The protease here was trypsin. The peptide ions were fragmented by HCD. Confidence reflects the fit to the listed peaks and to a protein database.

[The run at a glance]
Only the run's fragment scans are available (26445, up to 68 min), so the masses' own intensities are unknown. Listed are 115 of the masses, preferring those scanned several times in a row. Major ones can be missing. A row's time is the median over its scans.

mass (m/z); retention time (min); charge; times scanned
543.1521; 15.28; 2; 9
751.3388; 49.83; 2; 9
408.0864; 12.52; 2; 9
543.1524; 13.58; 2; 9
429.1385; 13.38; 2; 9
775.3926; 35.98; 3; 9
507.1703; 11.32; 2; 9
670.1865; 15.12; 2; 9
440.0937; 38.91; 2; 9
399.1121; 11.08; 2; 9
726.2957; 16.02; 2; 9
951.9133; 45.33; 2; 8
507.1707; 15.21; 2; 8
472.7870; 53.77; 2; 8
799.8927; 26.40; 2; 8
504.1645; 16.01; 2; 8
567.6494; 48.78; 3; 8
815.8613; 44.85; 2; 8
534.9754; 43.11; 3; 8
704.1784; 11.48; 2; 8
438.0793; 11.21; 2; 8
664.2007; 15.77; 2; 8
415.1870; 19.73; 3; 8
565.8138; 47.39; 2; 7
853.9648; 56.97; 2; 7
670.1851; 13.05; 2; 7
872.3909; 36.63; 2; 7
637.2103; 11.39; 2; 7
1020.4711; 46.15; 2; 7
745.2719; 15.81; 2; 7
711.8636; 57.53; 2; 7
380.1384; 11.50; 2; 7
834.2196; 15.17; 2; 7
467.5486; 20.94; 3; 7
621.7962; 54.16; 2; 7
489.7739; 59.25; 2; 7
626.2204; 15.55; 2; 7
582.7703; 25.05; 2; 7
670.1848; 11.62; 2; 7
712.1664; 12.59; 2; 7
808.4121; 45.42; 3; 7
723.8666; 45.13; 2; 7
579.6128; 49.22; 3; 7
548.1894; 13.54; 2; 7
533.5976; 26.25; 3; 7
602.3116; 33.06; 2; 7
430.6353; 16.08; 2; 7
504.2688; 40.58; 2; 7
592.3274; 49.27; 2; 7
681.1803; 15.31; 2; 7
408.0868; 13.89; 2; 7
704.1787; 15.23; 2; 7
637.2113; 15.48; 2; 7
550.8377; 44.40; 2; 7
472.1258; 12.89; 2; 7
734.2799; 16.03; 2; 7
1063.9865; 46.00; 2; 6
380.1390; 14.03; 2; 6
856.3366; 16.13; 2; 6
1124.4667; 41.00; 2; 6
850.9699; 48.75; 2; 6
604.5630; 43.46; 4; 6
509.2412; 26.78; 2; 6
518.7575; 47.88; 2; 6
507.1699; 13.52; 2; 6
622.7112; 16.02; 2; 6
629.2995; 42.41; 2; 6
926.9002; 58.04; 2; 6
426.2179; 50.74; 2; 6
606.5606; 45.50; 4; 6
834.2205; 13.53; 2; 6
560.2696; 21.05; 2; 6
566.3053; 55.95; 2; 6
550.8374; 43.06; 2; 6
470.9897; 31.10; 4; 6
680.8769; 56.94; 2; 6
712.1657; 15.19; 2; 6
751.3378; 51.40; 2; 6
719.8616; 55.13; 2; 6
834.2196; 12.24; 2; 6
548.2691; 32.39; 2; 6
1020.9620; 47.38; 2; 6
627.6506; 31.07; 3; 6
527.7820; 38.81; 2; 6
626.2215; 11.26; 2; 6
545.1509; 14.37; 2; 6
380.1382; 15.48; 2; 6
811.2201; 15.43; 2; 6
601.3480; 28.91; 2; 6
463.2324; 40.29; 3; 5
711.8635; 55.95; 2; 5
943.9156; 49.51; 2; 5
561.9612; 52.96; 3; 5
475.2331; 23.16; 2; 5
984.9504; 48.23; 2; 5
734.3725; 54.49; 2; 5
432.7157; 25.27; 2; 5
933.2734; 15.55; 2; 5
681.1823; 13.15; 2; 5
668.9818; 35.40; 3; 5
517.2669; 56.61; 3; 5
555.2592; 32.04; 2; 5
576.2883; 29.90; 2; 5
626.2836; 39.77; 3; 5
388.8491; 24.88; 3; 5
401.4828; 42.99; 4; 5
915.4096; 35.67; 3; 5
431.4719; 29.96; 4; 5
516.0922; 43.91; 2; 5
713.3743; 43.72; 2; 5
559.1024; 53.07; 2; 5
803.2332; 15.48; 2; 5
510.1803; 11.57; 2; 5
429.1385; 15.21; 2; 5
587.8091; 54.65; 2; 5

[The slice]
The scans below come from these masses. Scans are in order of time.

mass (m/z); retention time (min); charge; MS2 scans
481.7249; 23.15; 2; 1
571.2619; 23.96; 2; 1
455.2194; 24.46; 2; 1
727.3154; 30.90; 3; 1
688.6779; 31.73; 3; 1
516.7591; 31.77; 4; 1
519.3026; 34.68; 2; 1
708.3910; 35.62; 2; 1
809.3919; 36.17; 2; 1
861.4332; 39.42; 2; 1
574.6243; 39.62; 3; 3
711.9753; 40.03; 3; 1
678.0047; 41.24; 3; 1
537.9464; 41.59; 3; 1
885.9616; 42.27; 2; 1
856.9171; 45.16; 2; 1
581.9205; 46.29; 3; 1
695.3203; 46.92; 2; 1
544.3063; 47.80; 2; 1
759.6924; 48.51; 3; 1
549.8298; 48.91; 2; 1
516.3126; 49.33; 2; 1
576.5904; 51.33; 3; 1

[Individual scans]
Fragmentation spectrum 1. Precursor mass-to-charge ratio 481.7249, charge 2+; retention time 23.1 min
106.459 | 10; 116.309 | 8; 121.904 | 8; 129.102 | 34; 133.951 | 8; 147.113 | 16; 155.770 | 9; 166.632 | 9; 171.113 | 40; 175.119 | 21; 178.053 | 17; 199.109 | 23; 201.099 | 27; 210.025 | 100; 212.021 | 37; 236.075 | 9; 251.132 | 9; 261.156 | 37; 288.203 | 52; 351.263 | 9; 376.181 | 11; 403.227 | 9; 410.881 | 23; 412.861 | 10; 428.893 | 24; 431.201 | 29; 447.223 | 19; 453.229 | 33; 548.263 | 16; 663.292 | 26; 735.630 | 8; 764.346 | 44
Identified fragments: 129.102 is y1-H2O, 147.113 is y1, 171.113 is a2, 199.109 is b2, 261.156 is y2, 376.181 is y3, 431.201 is y8++, 447.223 is y4, 548.263 is y5, 663.292 is y6, 764.346 is y7
Peptide call: TPTDTADNK
Certainty: high
Alternatives: none found

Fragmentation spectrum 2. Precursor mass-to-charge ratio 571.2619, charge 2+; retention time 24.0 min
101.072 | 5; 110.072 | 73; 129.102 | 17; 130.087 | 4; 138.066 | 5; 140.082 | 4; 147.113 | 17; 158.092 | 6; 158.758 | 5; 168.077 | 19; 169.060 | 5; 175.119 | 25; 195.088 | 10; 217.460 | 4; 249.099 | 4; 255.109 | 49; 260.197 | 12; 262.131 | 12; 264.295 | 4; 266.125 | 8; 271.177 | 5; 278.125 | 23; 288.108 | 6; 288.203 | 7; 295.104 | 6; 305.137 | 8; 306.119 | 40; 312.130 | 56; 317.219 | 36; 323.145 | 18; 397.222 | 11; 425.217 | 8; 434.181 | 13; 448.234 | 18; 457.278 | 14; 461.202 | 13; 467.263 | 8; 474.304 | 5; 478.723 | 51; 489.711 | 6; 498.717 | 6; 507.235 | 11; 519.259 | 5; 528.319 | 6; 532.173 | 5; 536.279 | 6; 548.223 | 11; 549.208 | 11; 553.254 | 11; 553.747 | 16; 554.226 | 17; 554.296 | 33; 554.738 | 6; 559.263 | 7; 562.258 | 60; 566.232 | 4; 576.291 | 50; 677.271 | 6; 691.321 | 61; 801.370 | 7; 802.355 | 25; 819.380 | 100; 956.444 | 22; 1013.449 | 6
Identified fragments: 101.072 is a1, 110.072 is imm(H), 158.092 is a2, 168.077 is b2-H2O, 169.060 is b2-NH3, 175.119 is y1, 195.088 is internal-GH, 266.125 is internal-HQ, 271.177 is y2-NH3, 288.203 is y2, 305.137 is b3-H2O, 306.119 is b3-NH3, 323.145 is b3, 434.181 is b4-NH3, 448.234 is y3, 478.723 is y7++, 498.717 is y8-NH3++, 507.235 is y8++, 548.223 is b5-H2O, 549.208 is b5-NH3, 559.263 is y4-NH3, 562.258 is precursor-H2O++, 566.232 is b5, 576.291 is y4, 677.271 is b6-NH3, 691.321 is y5, 801.370 is y6-H2O, 802.355 is y6-NH3, 819.380 is y6, 956.444 is y7
Peptide call: QGHQDQC(cam)IR
Certainty: high
Alternatives: none found

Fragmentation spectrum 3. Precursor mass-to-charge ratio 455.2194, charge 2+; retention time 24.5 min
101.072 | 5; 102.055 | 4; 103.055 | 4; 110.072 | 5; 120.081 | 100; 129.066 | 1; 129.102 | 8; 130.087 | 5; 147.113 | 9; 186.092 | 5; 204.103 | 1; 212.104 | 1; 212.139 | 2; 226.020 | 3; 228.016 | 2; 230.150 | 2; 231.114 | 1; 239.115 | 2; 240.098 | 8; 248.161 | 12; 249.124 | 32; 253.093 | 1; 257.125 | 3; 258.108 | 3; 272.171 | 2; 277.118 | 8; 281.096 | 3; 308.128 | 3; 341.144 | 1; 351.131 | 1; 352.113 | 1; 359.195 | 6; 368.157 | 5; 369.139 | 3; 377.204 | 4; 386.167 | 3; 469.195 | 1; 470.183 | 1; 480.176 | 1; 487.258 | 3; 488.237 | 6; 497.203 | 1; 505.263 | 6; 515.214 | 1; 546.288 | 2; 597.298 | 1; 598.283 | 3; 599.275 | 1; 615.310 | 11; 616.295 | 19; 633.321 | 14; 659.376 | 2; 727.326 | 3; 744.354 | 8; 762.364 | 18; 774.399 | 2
Identified fragments: 101.072 is imm(Q), 102.055 is imm(E), 120.081 is imm(F), 129.102 is y1-H2O, 130.087 is y1-NH3, 147.113 is y1, 230.150 is y2-H2O, 240.098 is internal-EQ-H2O, 248.161 is y2, 249.124 is a2, 257.125 is internal-QQ, 258.108 is internal-EQ, 277.118 is b2, 359.195 is y3-H2O, 368.157 is internal-EQQ-H2O, 377.204 is y3, 386.167 is internal-EQQ, 488.237 is y4-NH3, 505.263 is y4, 515.214 is internal-EQQE, 615.310 is y5-H2O, 616.295 is y5-NH3, 633.321 is y5, 744.354 is y6-H2O, 762.364 is y6
Peptide call: FEQQETK
Certainty: high
Alternatives: none found

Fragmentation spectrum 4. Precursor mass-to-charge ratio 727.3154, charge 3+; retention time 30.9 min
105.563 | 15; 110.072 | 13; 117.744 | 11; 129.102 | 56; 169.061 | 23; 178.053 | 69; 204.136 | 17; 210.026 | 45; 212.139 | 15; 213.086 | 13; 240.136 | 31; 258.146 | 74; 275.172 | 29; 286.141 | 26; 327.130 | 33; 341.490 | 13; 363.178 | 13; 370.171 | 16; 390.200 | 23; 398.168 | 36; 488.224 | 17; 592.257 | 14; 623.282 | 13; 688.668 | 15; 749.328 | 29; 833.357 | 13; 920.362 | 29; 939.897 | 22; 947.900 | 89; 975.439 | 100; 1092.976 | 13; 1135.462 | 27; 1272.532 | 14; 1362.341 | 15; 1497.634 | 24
Identified fragments: 110.072 is imm(H), 129.102 is y1-H2O, 169.061 is b2-H2O, 204.136 is y2, 213.086 is internal-PD, 258.146 is a3, 275.172 is y3, 286.141 is b3, 327.130 is internal-PDN, 363.178 is internal-PQH, 390.200 is y4, 398.168 is internal-PDNA, 488.224 is y10++, 592.257 is y6, 623.282 is internal-PDNAPQ, 749.328 is y14++, 833.357 is y16-NH3++, 947.900 is y18++, 975.439 is y10, 1135.462 is y11, 1272.532 is y12, 1497.634 is y14
Peptide call: (ac)-SGVPDNAPQHC(cam)PGTQSDDAGK
Certainty: fairly high
Alternatives: none found

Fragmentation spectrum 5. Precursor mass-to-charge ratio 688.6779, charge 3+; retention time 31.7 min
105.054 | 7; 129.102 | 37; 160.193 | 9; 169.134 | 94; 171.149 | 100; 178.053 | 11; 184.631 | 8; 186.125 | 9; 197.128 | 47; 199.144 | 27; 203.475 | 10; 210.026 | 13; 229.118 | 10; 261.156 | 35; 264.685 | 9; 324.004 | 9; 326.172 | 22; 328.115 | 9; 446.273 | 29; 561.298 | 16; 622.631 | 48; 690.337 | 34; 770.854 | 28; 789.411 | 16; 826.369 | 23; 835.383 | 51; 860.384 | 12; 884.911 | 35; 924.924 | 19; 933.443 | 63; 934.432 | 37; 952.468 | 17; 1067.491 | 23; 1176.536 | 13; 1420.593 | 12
Identified fragments: 129.102 is y1-H2O, 169.134 is internal-VP-CO, 171.149 is a2, 186.125 is internal-GK, 197.128 is internal-VP, 199.144 is b2, 229.118 is internal-VE, 261.156 is y2, 326.172 is internal-PVE, 446.273 is y4, 561.298 is y5, 622.631 is y16+++, 690.337 is y6, 770.854 is y13++, 789.411 is y7, 826.369 is y14-H2O++, 835.383 is y14++, 884.911 is y15++, 924.924 is y16-NH3++, 933.443 is y16++, 952.468 is y8, 1067.491 is y9
Peptide call: VVPVESEEKDYVEDGKNK
Certainty: high
Alternatives: none found

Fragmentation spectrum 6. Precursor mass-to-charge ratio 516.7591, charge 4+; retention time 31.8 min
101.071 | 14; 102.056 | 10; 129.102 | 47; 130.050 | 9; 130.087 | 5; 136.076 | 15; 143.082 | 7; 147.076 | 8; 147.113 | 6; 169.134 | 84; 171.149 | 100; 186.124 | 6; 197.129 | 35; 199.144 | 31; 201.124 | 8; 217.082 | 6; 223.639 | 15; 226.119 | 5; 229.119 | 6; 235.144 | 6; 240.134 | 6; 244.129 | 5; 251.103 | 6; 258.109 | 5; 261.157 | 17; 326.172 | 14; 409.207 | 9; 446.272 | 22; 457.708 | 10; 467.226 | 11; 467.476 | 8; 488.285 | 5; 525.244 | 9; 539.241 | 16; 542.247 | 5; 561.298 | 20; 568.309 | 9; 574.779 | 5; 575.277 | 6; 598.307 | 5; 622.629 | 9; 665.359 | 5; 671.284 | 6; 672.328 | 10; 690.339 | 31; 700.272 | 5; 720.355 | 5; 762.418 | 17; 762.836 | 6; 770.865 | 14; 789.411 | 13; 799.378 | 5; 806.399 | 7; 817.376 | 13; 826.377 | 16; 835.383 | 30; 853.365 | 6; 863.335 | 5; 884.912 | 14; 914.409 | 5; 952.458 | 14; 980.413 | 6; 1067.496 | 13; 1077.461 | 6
The same neutral mass as scan 5, in a different charge state and at about the same time. The peaks in common include that scan's y6, y7, y8, y9, y13++, y14++, y15++ and y16+++.
Identified fragments: 102.056 is imm(E), 129.102 is y1-H2O, 130.087 is y1-NH3, 136.076 is imm(Y), 147.113 is y1, 169.134 is internal-VP-CO, 171.149 is a2, 186.124 is internal-GK, 197.129 is internal-VP, 199.144 is b2, 201.124 is internal-VE-CO, 217.082 is internal-ES, 223.639 is y4++, 229.119 is internal-VE, 244.129 is y2-NH3, 261.157 is y2, 326.172 is internal-PVE, 446.272 is y4, 467.226 is y16++++, 467.476 is y16++++ iso1, 525.244 is y9-H2O++, 542.247 is internal-PVESE, 561.298 is y5, 598.307 is y10++, 622.629 is y16+++, 671.284 is internal-PVESEE, 672.328 is y6-H2O, 690.339 is y6, 770.865 is y13++, 789.411 is y7, 826.377 is y14-H2O++, 835.383 is y14++, 884.912 is y15++, 952.458 is y8, 1067.496 is y9
Peptide call: VVPVESEEKDYVEDGKNK
Certainty: high
Alternatives: none found

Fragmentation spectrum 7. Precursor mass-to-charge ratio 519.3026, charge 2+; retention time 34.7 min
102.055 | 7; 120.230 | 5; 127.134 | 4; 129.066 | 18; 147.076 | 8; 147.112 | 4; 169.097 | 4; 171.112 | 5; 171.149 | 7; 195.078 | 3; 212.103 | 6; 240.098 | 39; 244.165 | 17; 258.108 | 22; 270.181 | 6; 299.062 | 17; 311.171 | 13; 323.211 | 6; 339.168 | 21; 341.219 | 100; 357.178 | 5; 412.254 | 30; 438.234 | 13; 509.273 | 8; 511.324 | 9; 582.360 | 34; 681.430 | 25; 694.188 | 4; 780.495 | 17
Identified fragments: 102.055 is a1, 147.112 is y1, 169.097 is internal-AP, 171.112 is internal-VA, 240.098 is b2-H2O, 244.165 is y2, 258.108 is b2, 270.181 is internal-VVA, 339.168 is b3-H2O, 341.219 is y3, 357.178 is b3, 412.254 is y4, 438.234 is b4-H2O, 509.273 is b5-H2O, 511.324 is y5, 582.360 is y6, 681.430 is y7, 780.495 is y8
Peptide call: EQVVAVAPPK
Certainty: high
Alternatives: none found

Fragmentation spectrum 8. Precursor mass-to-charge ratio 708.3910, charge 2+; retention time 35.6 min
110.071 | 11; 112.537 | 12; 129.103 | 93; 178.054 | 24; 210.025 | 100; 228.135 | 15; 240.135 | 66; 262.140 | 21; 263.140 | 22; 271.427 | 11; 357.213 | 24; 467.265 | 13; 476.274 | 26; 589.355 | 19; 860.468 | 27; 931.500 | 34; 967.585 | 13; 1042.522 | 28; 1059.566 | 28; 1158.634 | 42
Identified fragments: 129.103 is y1-H2O, 228.135 is internal-VQ, 240.135 is b2-H2O, 262.140 is y2, 357.213 is b3, 467.265 is b4-H2O, 476.274 is y4, 589.355 is y5, 860.468 is y8, 931.500 is y9, 1059.566 is y10, 1158.634 is y11
Peptide call: EKVQAGDVITIDK
Certainty: high
Alternatives: none found

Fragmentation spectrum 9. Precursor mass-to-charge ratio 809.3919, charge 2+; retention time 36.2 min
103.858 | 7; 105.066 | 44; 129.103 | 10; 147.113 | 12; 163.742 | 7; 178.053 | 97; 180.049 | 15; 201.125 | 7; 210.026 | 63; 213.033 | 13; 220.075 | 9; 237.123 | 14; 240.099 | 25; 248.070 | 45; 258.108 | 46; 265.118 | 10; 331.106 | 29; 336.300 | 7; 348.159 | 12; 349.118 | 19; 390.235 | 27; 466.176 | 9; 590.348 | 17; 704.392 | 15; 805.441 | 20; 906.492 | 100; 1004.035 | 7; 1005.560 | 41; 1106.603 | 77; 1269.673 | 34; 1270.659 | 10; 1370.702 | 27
Identified fragments: 129.103 is y1-H2O, 147.113 is y1, 201.125 is internal-TV, 220.075 is a2, 237.123 is internal-TY-CO, 248.070 is b2, 265.118 is internal-TY, 331.106 is b3-H2O, 349.118 is b3, 390.235 is y4, 590.348 is y6, 704.392 is y7, 805.441 is y8, 906.492 is y9, 1005.560 is y10, 1106.603 is y11, 1269.673 is y12, 1370.702 is y13
Peptide call: SC(cam)TYTVTTNTVSGVK
Certainty: high
Alternatives: none found

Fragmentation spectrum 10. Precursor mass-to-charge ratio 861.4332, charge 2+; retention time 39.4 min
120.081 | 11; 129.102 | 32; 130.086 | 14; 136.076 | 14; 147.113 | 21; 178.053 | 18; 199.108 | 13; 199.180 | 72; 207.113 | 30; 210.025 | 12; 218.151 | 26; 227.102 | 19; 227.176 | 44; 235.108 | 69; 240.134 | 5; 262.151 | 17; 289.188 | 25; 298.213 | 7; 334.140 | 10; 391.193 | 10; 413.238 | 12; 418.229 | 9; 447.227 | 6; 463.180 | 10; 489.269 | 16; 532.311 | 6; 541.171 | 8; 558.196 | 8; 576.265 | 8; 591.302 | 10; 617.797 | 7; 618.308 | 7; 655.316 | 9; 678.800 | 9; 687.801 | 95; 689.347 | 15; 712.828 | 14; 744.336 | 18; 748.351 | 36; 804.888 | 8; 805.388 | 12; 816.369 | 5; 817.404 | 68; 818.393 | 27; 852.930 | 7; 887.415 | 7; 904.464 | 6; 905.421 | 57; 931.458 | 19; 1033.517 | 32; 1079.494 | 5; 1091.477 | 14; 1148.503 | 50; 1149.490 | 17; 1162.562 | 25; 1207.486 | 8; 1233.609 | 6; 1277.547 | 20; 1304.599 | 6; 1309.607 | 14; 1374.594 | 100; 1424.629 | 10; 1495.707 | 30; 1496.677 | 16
Identified fragments: 120.081 is imm(F), 129.102 is y1-H2O, 130.086 is y1-NH3, 147.113 is y1, 199.180 is a2, 218.151 is y2, 227.176 is b2, 289.188 is y3, 298.213 is b3, 334.140 is internal-ADF, 413.238 is b4, 418.229 is y4, 463.180 is internal-ADFE, 489.269 is y5, 618.308 is y6, 655.316 is y12++, 689.347 is b6, 712.828 is y13++, 744.336 is b14-NH3++, 748.351 is y14++, 804.888 is y15++, 805.388 is y15++ iso1, 818.393 is y8, 852.930 is precursor-NH3++, 887.415 is y9-H2O, 904.464 is b8, 905.421 is y9, 1033.517 is b9, 1162.562 is y11, 1233.609 is b11, 1309.607 is y12, 1424.629 is y13, 1495.707 is y14
Peptide call: LIADFEKSEAEAEAAK
Certainty: high
Alternatives: none found
Apparently also in the isolation window: YALPEGC(cam)NPETVESR (2+), giving 235.108 is b2, 262.151 is y2, 391.193 is y3, 817.404 is y7, 1091.477 is y9, 1148.503 is y10, 1277.547 is y11, 1374.594 is y12

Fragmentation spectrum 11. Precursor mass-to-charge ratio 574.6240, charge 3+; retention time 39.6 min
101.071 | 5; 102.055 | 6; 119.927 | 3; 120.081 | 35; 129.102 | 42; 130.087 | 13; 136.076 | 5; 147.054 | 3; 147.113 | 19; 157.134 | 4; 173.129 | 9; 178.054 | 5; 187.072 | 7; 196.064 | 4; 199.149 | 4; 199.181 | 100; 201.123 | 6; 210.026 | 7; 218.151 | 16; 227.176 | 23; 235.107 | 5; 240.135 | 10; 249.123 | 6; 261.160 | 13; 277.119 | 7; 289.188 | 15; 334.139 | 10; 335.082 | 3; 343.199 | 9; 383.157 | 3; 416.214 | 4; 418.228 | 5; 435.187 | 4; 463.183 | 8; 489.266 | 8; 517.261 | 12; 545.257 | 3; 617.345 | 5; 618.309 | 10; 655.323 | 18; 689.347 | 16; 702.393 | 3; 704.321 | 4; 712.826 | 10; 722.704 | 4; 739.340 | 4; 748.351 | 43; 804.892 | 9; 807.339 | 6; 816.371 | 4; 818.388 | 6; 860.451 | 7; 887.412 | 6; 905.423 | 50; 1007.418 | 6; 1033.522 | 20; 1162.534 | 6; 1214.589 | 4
The same neutral mass as scan 10, at another charge and at about the same time. The peaks in common include that scan's y5, y6, y8, y9, y12++, y13++, y14++ and y15++.
Identified fragments: 102.055 is imm(E), 120.081 is imm(F), 129.102 is y1-H2O, 130.087 is y1-NH3, 147.113 is y1, 187.072 is internal-AD, 199.181 is a2, 201.123 is y2-NH3, 218.151 is y2, 227.176 is b2, 249.123 is internal-FE-CO, 277.119 is internal-FE, 289.188 is y3, 334.139 is internal-ADF, 416.214 is internal-KSEA, 418.228 is y4, 463.183 is internal-ADFE, 489.266 is y5, 517.261 is b9++, 618.309 is y6, 655.323 is y12++, 689.347 is b6, 704.321 is y13-NH3++, 712.826 is y13++, 739.340 is y14-H2O++, 748.351 is y14++, 804.892 is y15++, 818.388 is y8, 887.412 is y9-H2O, 905.423 is y9, 1033.522 is b9
Peptide call: LIADFEKSEAEAEAAK
Certainty: high
Alternatives: none found

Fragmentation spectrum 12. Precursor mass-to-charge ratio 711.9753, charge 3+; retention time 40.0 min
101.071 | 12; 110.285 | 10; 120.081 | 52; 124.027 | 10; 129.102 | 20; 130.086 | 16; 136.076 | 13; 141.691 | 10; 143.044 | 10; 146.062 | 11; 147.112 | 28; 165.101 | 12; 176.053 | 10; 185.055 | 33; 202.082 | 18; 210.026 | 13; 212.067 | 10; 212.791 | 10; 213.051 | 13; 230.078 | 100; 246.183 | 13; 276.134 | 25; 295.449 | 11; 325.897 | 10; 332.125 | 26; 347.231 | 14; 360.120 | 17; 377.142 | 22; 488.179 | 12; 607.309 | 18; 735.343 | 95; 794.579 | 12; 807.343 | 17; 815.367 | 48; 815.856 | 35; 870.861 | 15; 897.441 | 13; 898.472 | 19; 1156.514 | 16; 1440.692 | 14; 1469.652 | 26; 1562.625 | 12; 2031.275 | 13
Identified fragments: 101.071 is imm(Q), 120.081 is imm(F), 129.102 is y1-H2O, 130.086 is y1-NH3, 136.076 is imm(Y), 147.112 is y1, 202.082 is a2, 212.067 is b2-H2O, 213.051 is b2-NH3, 230.078 is b2, 246.183 is y2, 276.134 is internal-FQ, 347.231 is y3, 360.120 is b3-NH3, 377.142 is b3, 488.179 is b4-NH3, 607.309 is y5, 735.343 is y12++, 815.367 is y13++, 870.861 is y14-NH3++, 898.472 is y7
Peptide call: DNFQC(cam)PSEEEYKEMTVK
Certainty: high
Alternatives: none found

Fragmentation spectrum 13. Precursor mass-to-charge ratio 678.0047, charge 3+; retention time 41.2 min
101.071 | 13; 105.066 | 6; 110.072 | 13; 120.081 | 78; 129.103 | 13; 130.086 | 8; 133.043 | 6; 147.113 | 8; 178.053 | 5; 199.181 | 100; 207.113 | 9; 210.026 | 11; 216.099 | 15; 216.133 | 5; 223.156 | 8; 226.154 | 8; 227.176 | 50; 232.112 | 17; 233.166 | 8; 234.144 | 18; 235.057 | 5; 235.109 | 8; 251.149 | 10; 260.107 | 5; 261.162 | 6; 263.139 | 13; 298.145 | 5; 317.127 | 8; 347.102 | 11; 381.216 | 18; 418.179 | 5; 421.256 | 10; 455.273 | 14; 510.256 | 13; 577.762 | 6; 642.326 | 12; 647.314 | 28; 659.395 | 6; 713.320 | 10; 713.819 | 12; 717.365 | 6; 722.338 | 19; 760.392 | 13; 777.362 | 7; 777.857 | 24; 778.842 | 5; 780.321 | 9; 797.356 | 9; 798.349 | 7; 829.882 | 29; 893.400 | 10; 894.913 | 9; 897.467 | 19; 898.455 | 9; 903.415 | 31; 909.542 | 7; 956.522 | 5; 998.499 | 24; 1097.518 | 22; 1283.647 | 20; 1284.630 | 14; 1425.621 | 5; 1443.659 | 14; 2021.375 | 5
Identified fragments: 101.071 is imm(Q), 110.072 is imm(H), 120.081 is imm(F), 129.103 is y1-H2O, 130.086 is y1-NH3, 133.043 is imm(C(cam)), 147.113 is y1, 199.181 is a2, 207.113 is internal-FS-CO, 216.099 is internal-SQ, 216.133 is y2-H2O, 223.156 is internal-HI-CO, 227.176 is b2, 233.166 is internal-LF-CO, 234.144 is y2, 235.109 is internal-FS, 251.149 is internal-HI, 261.162 is internal-LF, 347.102 is internal-C(cam)GE, 381.216 is y3, 510.256 is y4, 642.326 is y11++, 647.314 is y5, 713.320 is y12-H2O++, 713.819 is y12-NH3++, 722.338 is y12++, 760.392 is y6, 777.362 is y13-H2O++, 777.857 is y13-NH3++, 829.882 is y14++, 894.913 is y15-NH3++, 897.467 is y7, 903.415 is y15++, 998.499 is y8, 1283.647 is y11, 1443.659 is y12
Peptide call: LLFSQC(cam)GEVTHIHEFSK
Certainty: high
Alternatives: none found

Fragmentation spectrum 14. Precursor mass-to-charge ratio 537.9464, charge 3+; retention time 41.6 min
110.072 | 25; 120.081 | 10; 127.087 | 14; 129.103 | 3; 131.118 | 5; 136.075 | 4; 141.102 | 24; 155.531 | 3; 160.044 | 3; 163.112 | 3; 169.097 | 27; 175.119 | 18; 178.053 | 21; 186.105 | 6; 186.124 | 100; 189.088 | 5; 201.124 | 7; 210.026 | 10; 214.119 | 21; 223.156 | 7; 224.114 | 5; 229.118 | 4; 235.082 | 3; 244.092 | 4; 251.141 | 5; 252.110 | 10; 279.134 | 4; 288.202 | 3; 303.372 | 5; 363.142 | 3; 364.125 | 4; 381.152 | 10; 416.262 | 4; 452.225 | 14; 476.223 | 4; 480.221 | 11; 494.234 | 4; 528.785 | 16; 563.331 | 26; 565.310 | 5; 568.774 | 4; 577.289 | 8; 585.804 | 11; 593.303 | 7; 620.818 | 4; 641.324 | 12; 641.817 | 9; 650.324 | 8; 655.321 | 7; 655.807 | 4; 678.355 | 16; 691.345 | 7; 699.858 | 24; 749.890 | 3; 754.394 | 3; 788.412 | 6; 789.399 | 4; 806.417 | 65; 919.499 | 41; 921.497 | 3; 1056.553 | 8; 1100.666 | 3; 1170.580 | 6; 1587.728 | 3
Identified fragments: 110.072 is imm(H), 120.081 is imm(F), 175.119 is y1, 186.124 is a2, 201.124 is internal-VE-CO, 214.119 is b2, 224.114 is internal-NH-CO, 229.118 is internal-VE, 244.092 is internal-EN, 252.110 is internal-NH, 288.202 is y2, 363.142 is internal-ENH-H2O, 381.152 is internal-ENH, 416.262 is y3, 480.221 is internal-VENH, 494.234 is internal-ENHI, 528.785 is y8++, 563.331 is y4, 577.289 is y9-NH3++, 585.804 is y9++, 641.324 is y10-H2O++, 641.817 is y10-NH3++, 650.324 is y10++, 678.355 is y5, 691.345 is y11-NH3++, 699.858 is y11++, 788.412 is b7-H2O, 789.399 is b7-NH3, 806.417 is b7, 919.499 is y7, 1056.553 is y8
Peptide call: NVVENHIQDFQLR
Certainty: high
Alternatives: none found

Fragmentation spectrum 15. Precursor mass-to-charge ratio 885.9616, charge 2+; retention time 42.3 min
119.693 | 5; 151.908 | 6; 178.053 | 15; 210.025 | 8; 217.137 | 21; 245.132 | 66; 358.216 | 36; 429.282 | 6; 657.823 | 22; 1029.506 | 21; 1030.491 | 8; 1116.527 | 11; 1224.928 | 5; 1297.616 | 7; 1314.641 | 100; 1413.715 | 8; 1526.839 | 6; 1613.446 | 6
Identified fragments: 217.137 is a2, 245.132 is b2, 358.216 is b3, 657.823 is y11++, 1029.506 is y8, 1116.527 is y9, 1297.616 is y11-NH3, 1314.641 is y11, 1413.715 is y12
Peptide call: MIIVPTSPYSHQELR
Certainty: fairly high
Alternatives: none found

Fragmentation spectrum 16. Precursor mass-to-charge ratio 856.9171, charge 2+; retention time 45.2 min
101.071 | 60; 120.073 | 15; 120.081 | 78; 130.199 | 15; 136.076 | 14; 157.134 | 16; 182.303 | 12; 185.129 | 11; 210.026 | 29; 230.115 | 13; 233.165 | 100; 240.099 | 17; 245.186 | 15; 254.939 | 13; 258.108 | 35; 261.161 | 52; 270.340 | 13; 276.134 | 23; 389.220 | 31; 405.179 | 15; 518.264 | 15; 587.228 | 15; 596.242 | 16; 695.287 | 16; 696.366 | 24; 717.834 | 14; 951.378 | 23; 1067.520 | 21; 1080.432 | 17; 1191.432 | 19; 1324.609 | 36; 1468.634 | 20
Identified fragments: 101.071 is imm(Q), 120.081 is imm(F), 157.134 is internal-AL-CO, 185.129 is internal-AL, 230.115 is internal-QE-CO, 233.165 is a2, 240.099 is internal-QE-H2O, 245.186 is y2, 258.108 is internal-QE, 261.161 is b2, 276.134 is internal-FQ, 389.220 is b3, 405.179 is internal-FQE, 518.264 is b4, 696.366 is y7, 717.834 is y13-H2O++, 1067.520 is y10, 1324.609 is y12, 1468.634 is b13
Peptide call: LFQEQQNEGHGEALL
Certainty: fairly high
Alternatives: none found

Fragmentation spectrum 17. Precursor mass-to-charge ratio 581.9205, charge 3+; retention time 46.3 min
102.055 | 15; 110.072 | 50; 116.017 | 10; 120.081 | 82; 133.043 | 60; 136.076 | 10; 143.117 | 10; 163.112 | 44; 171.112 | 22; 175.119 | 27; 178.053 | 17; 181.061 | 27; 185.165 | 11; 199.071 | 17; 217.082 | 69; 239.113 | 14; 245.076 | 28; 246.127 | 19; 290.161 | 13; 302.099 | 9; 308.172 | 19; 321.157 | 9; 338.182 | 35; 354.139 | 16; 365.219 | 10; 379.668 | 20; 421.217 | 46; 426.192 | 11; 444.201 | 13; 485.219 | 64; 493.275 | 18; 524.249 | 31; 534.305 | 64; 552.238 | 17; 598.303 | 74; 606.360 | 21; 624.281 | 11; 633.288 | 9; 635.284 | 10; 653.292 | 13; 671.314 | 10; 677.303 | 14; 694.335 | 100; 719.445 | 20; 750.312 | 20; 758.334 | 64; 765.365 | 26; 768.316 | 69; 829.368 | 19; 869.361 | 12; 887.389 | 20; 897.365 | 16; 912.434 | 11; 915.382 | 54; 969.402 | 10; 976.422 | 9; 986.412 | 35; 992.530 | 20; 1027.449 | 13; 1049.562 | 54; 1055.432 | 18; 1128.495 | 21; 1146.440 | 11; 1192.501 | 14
Identified fragments: 102.055 is imm(E), 110.072 is imm(H), 120.081 is imm(F), 133.043 is imm(C(cam)), 136.076 is imm(Y), 175.119 is y1, 217.082 is a2, 239.113 is internal-HT, 245.076 is b2, 302.099 is b3, 308.172 is internal-GLH, 321.157 is y2-NH3, 338.182 is y2, 354.139 is internal-HTD, 379.668 is y5++, 421.217 is y3-CH4SO, 485.219 is y3, 524.249 is a5, 534.305 is y4-CH4SO, 552.238 is b5, 598.303 is y4, 635.284 is b6-H2O, 653.292 is b6, 694.335 is y5-CH4SO, 750.312 is b7-H2O, 758.334 is y5, 765.365 is y6-CH4SO, 768.316 is b7, 829.368 is y6, 887.389 is a8, 897.365 is b8-H2O, 912.434 is y7-CH4SO, 915.382 is b8, 976.422 is y7, 986.412 is b9, 1146.440 is b10, 1192.501 is y9
Peptide call: DEGLHTDFAC(cam)LM(ox)YR
Certainty: high
Alternatives: none found
Apparently also in the isolation window: LGGSEIIQFAK (2+), giving 171.112 is b2, 365.219 is y3, 493.275 is y4, 606.360 is y5, 719.445 is y6, 1049.562 is y10

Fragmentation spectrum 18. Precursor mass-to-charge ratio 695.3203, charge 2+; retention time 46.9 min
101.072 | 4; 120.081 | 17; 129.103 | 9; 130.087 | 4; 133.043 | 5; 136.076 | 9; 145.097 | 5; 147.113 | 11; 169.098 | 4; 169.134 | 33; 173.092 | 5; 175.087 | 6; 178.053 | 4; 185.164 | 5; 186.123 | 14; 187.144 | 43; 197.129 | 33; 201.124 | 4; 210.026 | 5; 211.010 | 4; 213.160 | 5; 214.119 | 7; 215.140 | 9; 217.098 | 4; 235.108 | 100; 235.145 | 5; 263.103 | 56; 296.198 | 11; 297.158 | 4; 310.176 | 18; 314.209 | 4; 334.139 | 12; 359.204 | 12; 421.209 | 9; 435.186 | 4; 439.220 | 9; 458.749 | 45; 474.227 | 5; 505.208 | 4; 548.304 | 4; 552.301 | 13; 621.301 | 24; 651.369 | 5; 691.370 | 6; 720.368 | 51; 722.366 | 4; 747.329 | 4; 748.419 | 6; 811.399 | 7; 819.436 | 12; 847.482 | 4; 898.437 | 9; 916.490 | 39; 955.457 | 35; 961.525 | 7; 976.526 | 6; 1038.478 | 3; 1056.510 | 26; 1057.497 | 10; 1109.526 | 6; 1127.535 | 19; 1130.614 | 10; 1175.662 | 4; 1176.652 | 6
Identified fragments: 120.081 is imm(F), 129.103 is y1-H2O, 130.087 is y1-NH3, 133.043 is imm(C(cam)), 136.076 is imm(Y), 145.097 is internal-AT-CO, 147.113 is y1, 173.092 is internal-AT, 185.164 is internal-VL-CO, 213.160 is internal-VL, 235.108 is a2, 263.103 is b2, 310.176 is y2, 334.139 is b3, 421.209 is y3-H2O, 435.186 is b4, 439.220 is y3, 552.301 is y4, 651.369 is y5, 811.399 is y6, 898.437 is y7, 955.457 is y8, 1038.478 is y9-H2O, 1056.510 is y9, 1109.526 is y10-H2O, 1127.535 is y10
Peptide call: DFATGSC(cam)VLEYK
Certainty: high
Alternatives: none found

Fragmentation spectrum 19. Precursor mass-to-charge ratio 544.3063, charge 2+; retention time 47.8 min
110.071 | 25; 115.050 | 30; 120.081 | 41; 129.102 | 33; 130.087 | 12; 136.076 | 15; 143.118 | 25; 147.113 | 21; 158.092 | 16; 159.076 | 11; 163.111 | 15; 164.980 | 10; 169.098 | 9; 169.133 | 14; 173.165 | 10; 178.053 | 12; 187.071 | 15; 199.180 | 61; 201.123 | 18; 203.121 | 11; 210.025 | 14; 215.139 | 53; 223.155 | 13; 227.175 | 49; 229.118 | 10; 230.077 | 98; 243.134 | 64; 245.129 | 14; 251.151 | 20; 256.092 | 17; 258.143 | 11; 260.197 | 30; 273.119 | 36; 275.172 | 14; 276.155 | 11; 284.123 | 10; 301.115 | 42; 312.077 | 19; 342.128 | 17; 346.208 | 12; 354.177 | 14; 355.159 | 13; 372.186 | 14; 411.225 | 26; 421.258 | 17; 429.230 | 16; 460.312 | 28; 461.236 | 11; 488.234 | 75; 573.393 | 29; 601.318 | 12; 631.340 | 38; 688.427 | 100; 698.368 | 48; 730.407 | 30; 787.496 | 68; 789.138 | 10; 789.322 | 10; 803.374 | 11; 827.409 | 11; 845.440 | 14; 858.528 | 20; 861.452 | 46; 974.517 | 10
Identified fragments: 115.050 is b2, 129.102 is y1-H2O, 130.087 is y1-NH3, 147.113 is y1, 230.077 is b3, 260.197 is y2, 273.119 is a4, 301.115 is b4, 421.258 is y8-NH3++, 460.312 is y4, 573.393 is y5, 688.427 is y6, 787.496 is y7, 858.528 is y8
Peptide call: GGDAVDISLLK
Certainty: fairly high
Alternatives: none found

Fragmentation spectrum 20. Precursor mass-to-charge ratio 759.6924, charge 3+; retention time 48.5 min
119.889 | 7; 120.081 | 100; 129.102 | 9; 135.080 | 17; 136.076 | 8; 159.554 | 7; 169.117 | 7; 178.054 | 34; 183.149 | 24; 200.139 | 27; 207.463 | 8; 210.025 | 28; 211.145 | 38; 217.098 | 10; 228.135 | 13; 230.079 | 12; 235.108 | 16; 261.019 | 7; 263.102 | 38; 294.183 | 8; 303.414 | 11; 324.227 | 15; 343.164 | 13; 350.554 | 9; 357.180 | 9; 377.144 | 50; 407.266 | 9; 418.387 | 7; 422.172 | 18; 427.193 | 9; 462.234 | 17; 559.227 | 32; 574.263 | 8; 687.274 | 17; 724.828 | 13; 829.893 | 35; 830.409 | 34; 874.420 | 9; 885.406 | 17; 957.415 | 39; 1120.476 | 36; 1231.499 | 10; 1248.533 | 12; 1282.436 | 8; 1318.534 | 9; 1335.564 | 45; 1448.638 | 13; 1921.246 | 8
Identified fragments: 120.081 is imm(F), 129.102 is y1-H2O, 136.076 is imm(Y), 183.149 is internal-PL-CO, 200.139 is internal-NI-CO, 211.145 is internal-PL, 228.135 is internal-NI, 235.108 is a2, 263.102 is b2, 324.227 is internal-PLL, 377.144 is b3, 422.172 is y3, 559.227 is y4, 687.274 is y5, 724.828 is y12++, 829.893 is y14++, 885.406 is y15-H2O++, 957.415 is y8, 1120.476 is y9, 1231.499 is y10-NH3, 1248.533 is y10, 1318.534 is y11-NH3, 1335.564 is y11, 1448.638 is y12
Peptide call: FDNIEPLLSQYGNVQHC(cam)DK
Certainty: high
Alternatives: none found

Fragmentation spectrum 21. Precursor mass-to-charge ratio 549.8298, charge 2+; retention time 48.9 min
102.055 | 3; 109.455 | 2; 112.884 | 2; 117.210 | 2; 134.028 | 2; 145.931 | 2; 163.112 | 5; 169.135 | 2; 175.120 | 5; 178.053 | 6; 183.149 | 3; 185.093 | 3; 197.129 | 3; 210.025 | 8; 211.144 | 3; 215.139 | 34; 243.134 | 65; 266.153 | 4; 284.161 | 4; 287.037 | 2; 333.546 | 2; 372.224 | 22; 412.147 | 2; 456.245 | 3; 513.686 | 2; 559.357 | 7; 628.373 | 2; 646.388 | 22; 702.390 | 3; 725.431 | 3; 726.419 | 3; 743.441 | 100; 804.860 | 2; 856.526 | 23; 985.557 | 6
Identified fragments: 102.055 is imm(E), 175.120 is y1, 183.149 is internal-LP-CO, 185.093 is internal-PS, 211.144 is internal-LP, 215.139 is a2, 243.134 is b2, 372.224 is y7++, 456.245 is internal-PSSAL, 559.357 is y5, 628.373 is y6-H2O, 646.388 is y6, 725.431 is y7-H2O, 726.419 is y7-NH3, 743.441 is y7, 856.526 is y8
Peptide call: LELPSSALIR
Certainty: high
Alternatives: none found

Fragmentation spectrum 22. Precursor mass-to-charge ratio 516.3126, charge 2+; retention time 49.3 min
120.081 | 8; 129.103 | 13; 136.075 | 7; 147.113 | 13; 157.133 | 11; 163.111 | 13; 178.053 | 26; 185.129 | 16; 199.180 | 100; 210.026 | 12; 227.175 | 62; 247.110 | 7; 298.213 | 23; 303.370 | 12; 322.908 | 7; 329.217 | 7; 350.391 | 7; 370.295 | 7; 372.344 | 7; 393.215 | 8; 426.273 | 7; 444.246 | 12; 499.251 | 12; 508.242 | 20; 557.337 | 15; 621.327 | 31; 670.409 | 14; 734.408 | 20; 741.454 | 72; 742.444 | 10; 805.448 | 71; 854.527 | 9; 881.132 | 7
Identified fragments: 129.103 is y1-H2O, 147.113 is y1, 157.133 is internal-LA-CO, 185.129 is internal-LA, 199.180 is a2, 227.175 is b2, 247.110 is internal-M(ox)V, 298.213 is b3, 329.217 is y3-CH4SO, 393.215 is y3, 444.246 is y4-CH4SO, 508.242 is y4, 621.327 is y5, 670.409 is y6-CH4SO, 734.408 is y6, 741.454 is y7-CH4SO, 805.448 is y7
Peptide call: LLALIDM(ox)VK
Certainty: high
Alternatives: none found

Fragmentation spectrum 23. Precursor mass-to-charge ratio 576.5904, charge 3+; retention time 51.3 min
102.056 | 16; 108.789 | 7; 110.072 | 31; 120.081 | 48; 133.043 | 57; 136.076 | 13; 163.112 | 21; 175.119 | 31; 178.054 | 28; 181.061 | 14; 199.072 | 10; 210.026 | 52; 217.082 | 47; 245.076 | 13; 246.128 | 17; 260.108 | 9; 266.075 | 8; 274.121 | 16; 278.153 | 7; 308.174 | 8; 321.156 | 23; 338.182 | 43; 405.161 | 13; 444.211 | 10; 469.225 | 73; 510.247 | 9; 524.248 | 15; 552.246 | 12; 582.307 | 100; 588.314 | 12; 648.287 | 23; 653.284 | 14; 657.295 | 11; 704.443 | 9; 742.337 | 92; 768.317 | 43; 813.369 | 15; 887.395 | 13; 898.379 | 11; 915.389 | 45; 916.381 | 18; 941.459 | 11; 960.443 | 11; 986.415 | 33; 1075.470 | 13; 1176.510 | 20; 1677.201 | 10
Compared with scan 17, the neutral mass is about 15.99 Da lighter. Recurring here: scan 17's b2, b5, b6, b7, b8, b9, y1 and y2. Shifted by that mass: that scan's y3 to 469.225, y4 to 582.307, y5 to 742.337, y6 to 813.369, y7 to 960.443.
Identified fragments: 102.056 is imm(E), 110.072 is imm(H), 120.081 is imm(F), 133.043 is imm(C(cam)), 136.076 is imm(Y), 175.119 is y1, 217.082 is a2, 245.076 is b2, 246.128 is internal-C(cam)L-CO, 274.121 is internal-C(cam)L, 308.174 is internal-GLH, 321.156 is y2-NH3, 338.182 is y2, 405.161 is internal-C(cam)LM, 469.225 is y3, 524.248 is a5, 552.246 is b5, 582.307 is y4, 648.287 is y10-H2O++, 653.284 is b6, 657.295 is y10++, 742.337 is y5, 768.317 is b7, 813.369 is y6, 887.395 is a8, 915.389 is b8, 960.443 is y7, 986.415 is b9, 1075.470 is y8, 1176.510 is y9
Peptide call: DEGLHTDFAC(cam)LMYR
Certainty: high
Alternatives: none found

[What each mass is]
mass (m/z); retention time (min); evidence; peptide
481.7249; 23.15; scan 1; TPTDTADNK
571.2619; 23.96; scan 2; QGHQDQC(cam)IR
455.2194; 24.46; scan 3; FEQQETK
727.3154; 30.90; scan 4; (ac)-SGVPDNAPQHC(cam)PGTQSDDAGK
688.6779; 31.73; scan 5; VVPVESEEKDYVEDGKNK
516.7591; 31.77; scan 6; VVPVESEEKDYVEDGKNK
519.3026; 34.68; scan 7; EQVVAVAPPK
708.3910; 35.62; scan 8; EKVQAGDVITIDK
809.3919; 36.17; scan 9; SC(cam)TYTVTTNTVSGVK
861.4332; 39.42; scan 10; LIADFEKSEAEAEAAK
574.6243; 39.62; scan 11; LIADFEKSEAEAEAAK
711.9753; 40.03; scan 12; DNFQC(cam)PSEEEYKEMTVK
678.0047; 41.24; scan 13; LLFSQC(cam)GEVTHIHEFSK
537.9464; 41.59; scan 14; NVVENHIQDFQLR
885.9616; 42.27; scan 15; MIIVPTSPYSHQELR
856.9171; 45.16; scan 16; LFQEQQNEGHGEALL
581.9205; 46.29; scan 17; DEGLHTDFAC(cam)LM(ox)YR
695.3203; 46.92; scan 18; DFATGSC(cam)VLEYK
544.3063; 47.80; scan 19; GGDAVDISLLK
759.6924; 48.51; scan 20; FDNIEPLLSQYGNVQHC(cam)DK
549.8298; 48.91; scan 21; LELPSSALIR
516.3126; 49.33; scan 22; LLALIDM(ox)VK
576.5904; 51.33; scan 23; DEGLHTDFAC(cam)LMYR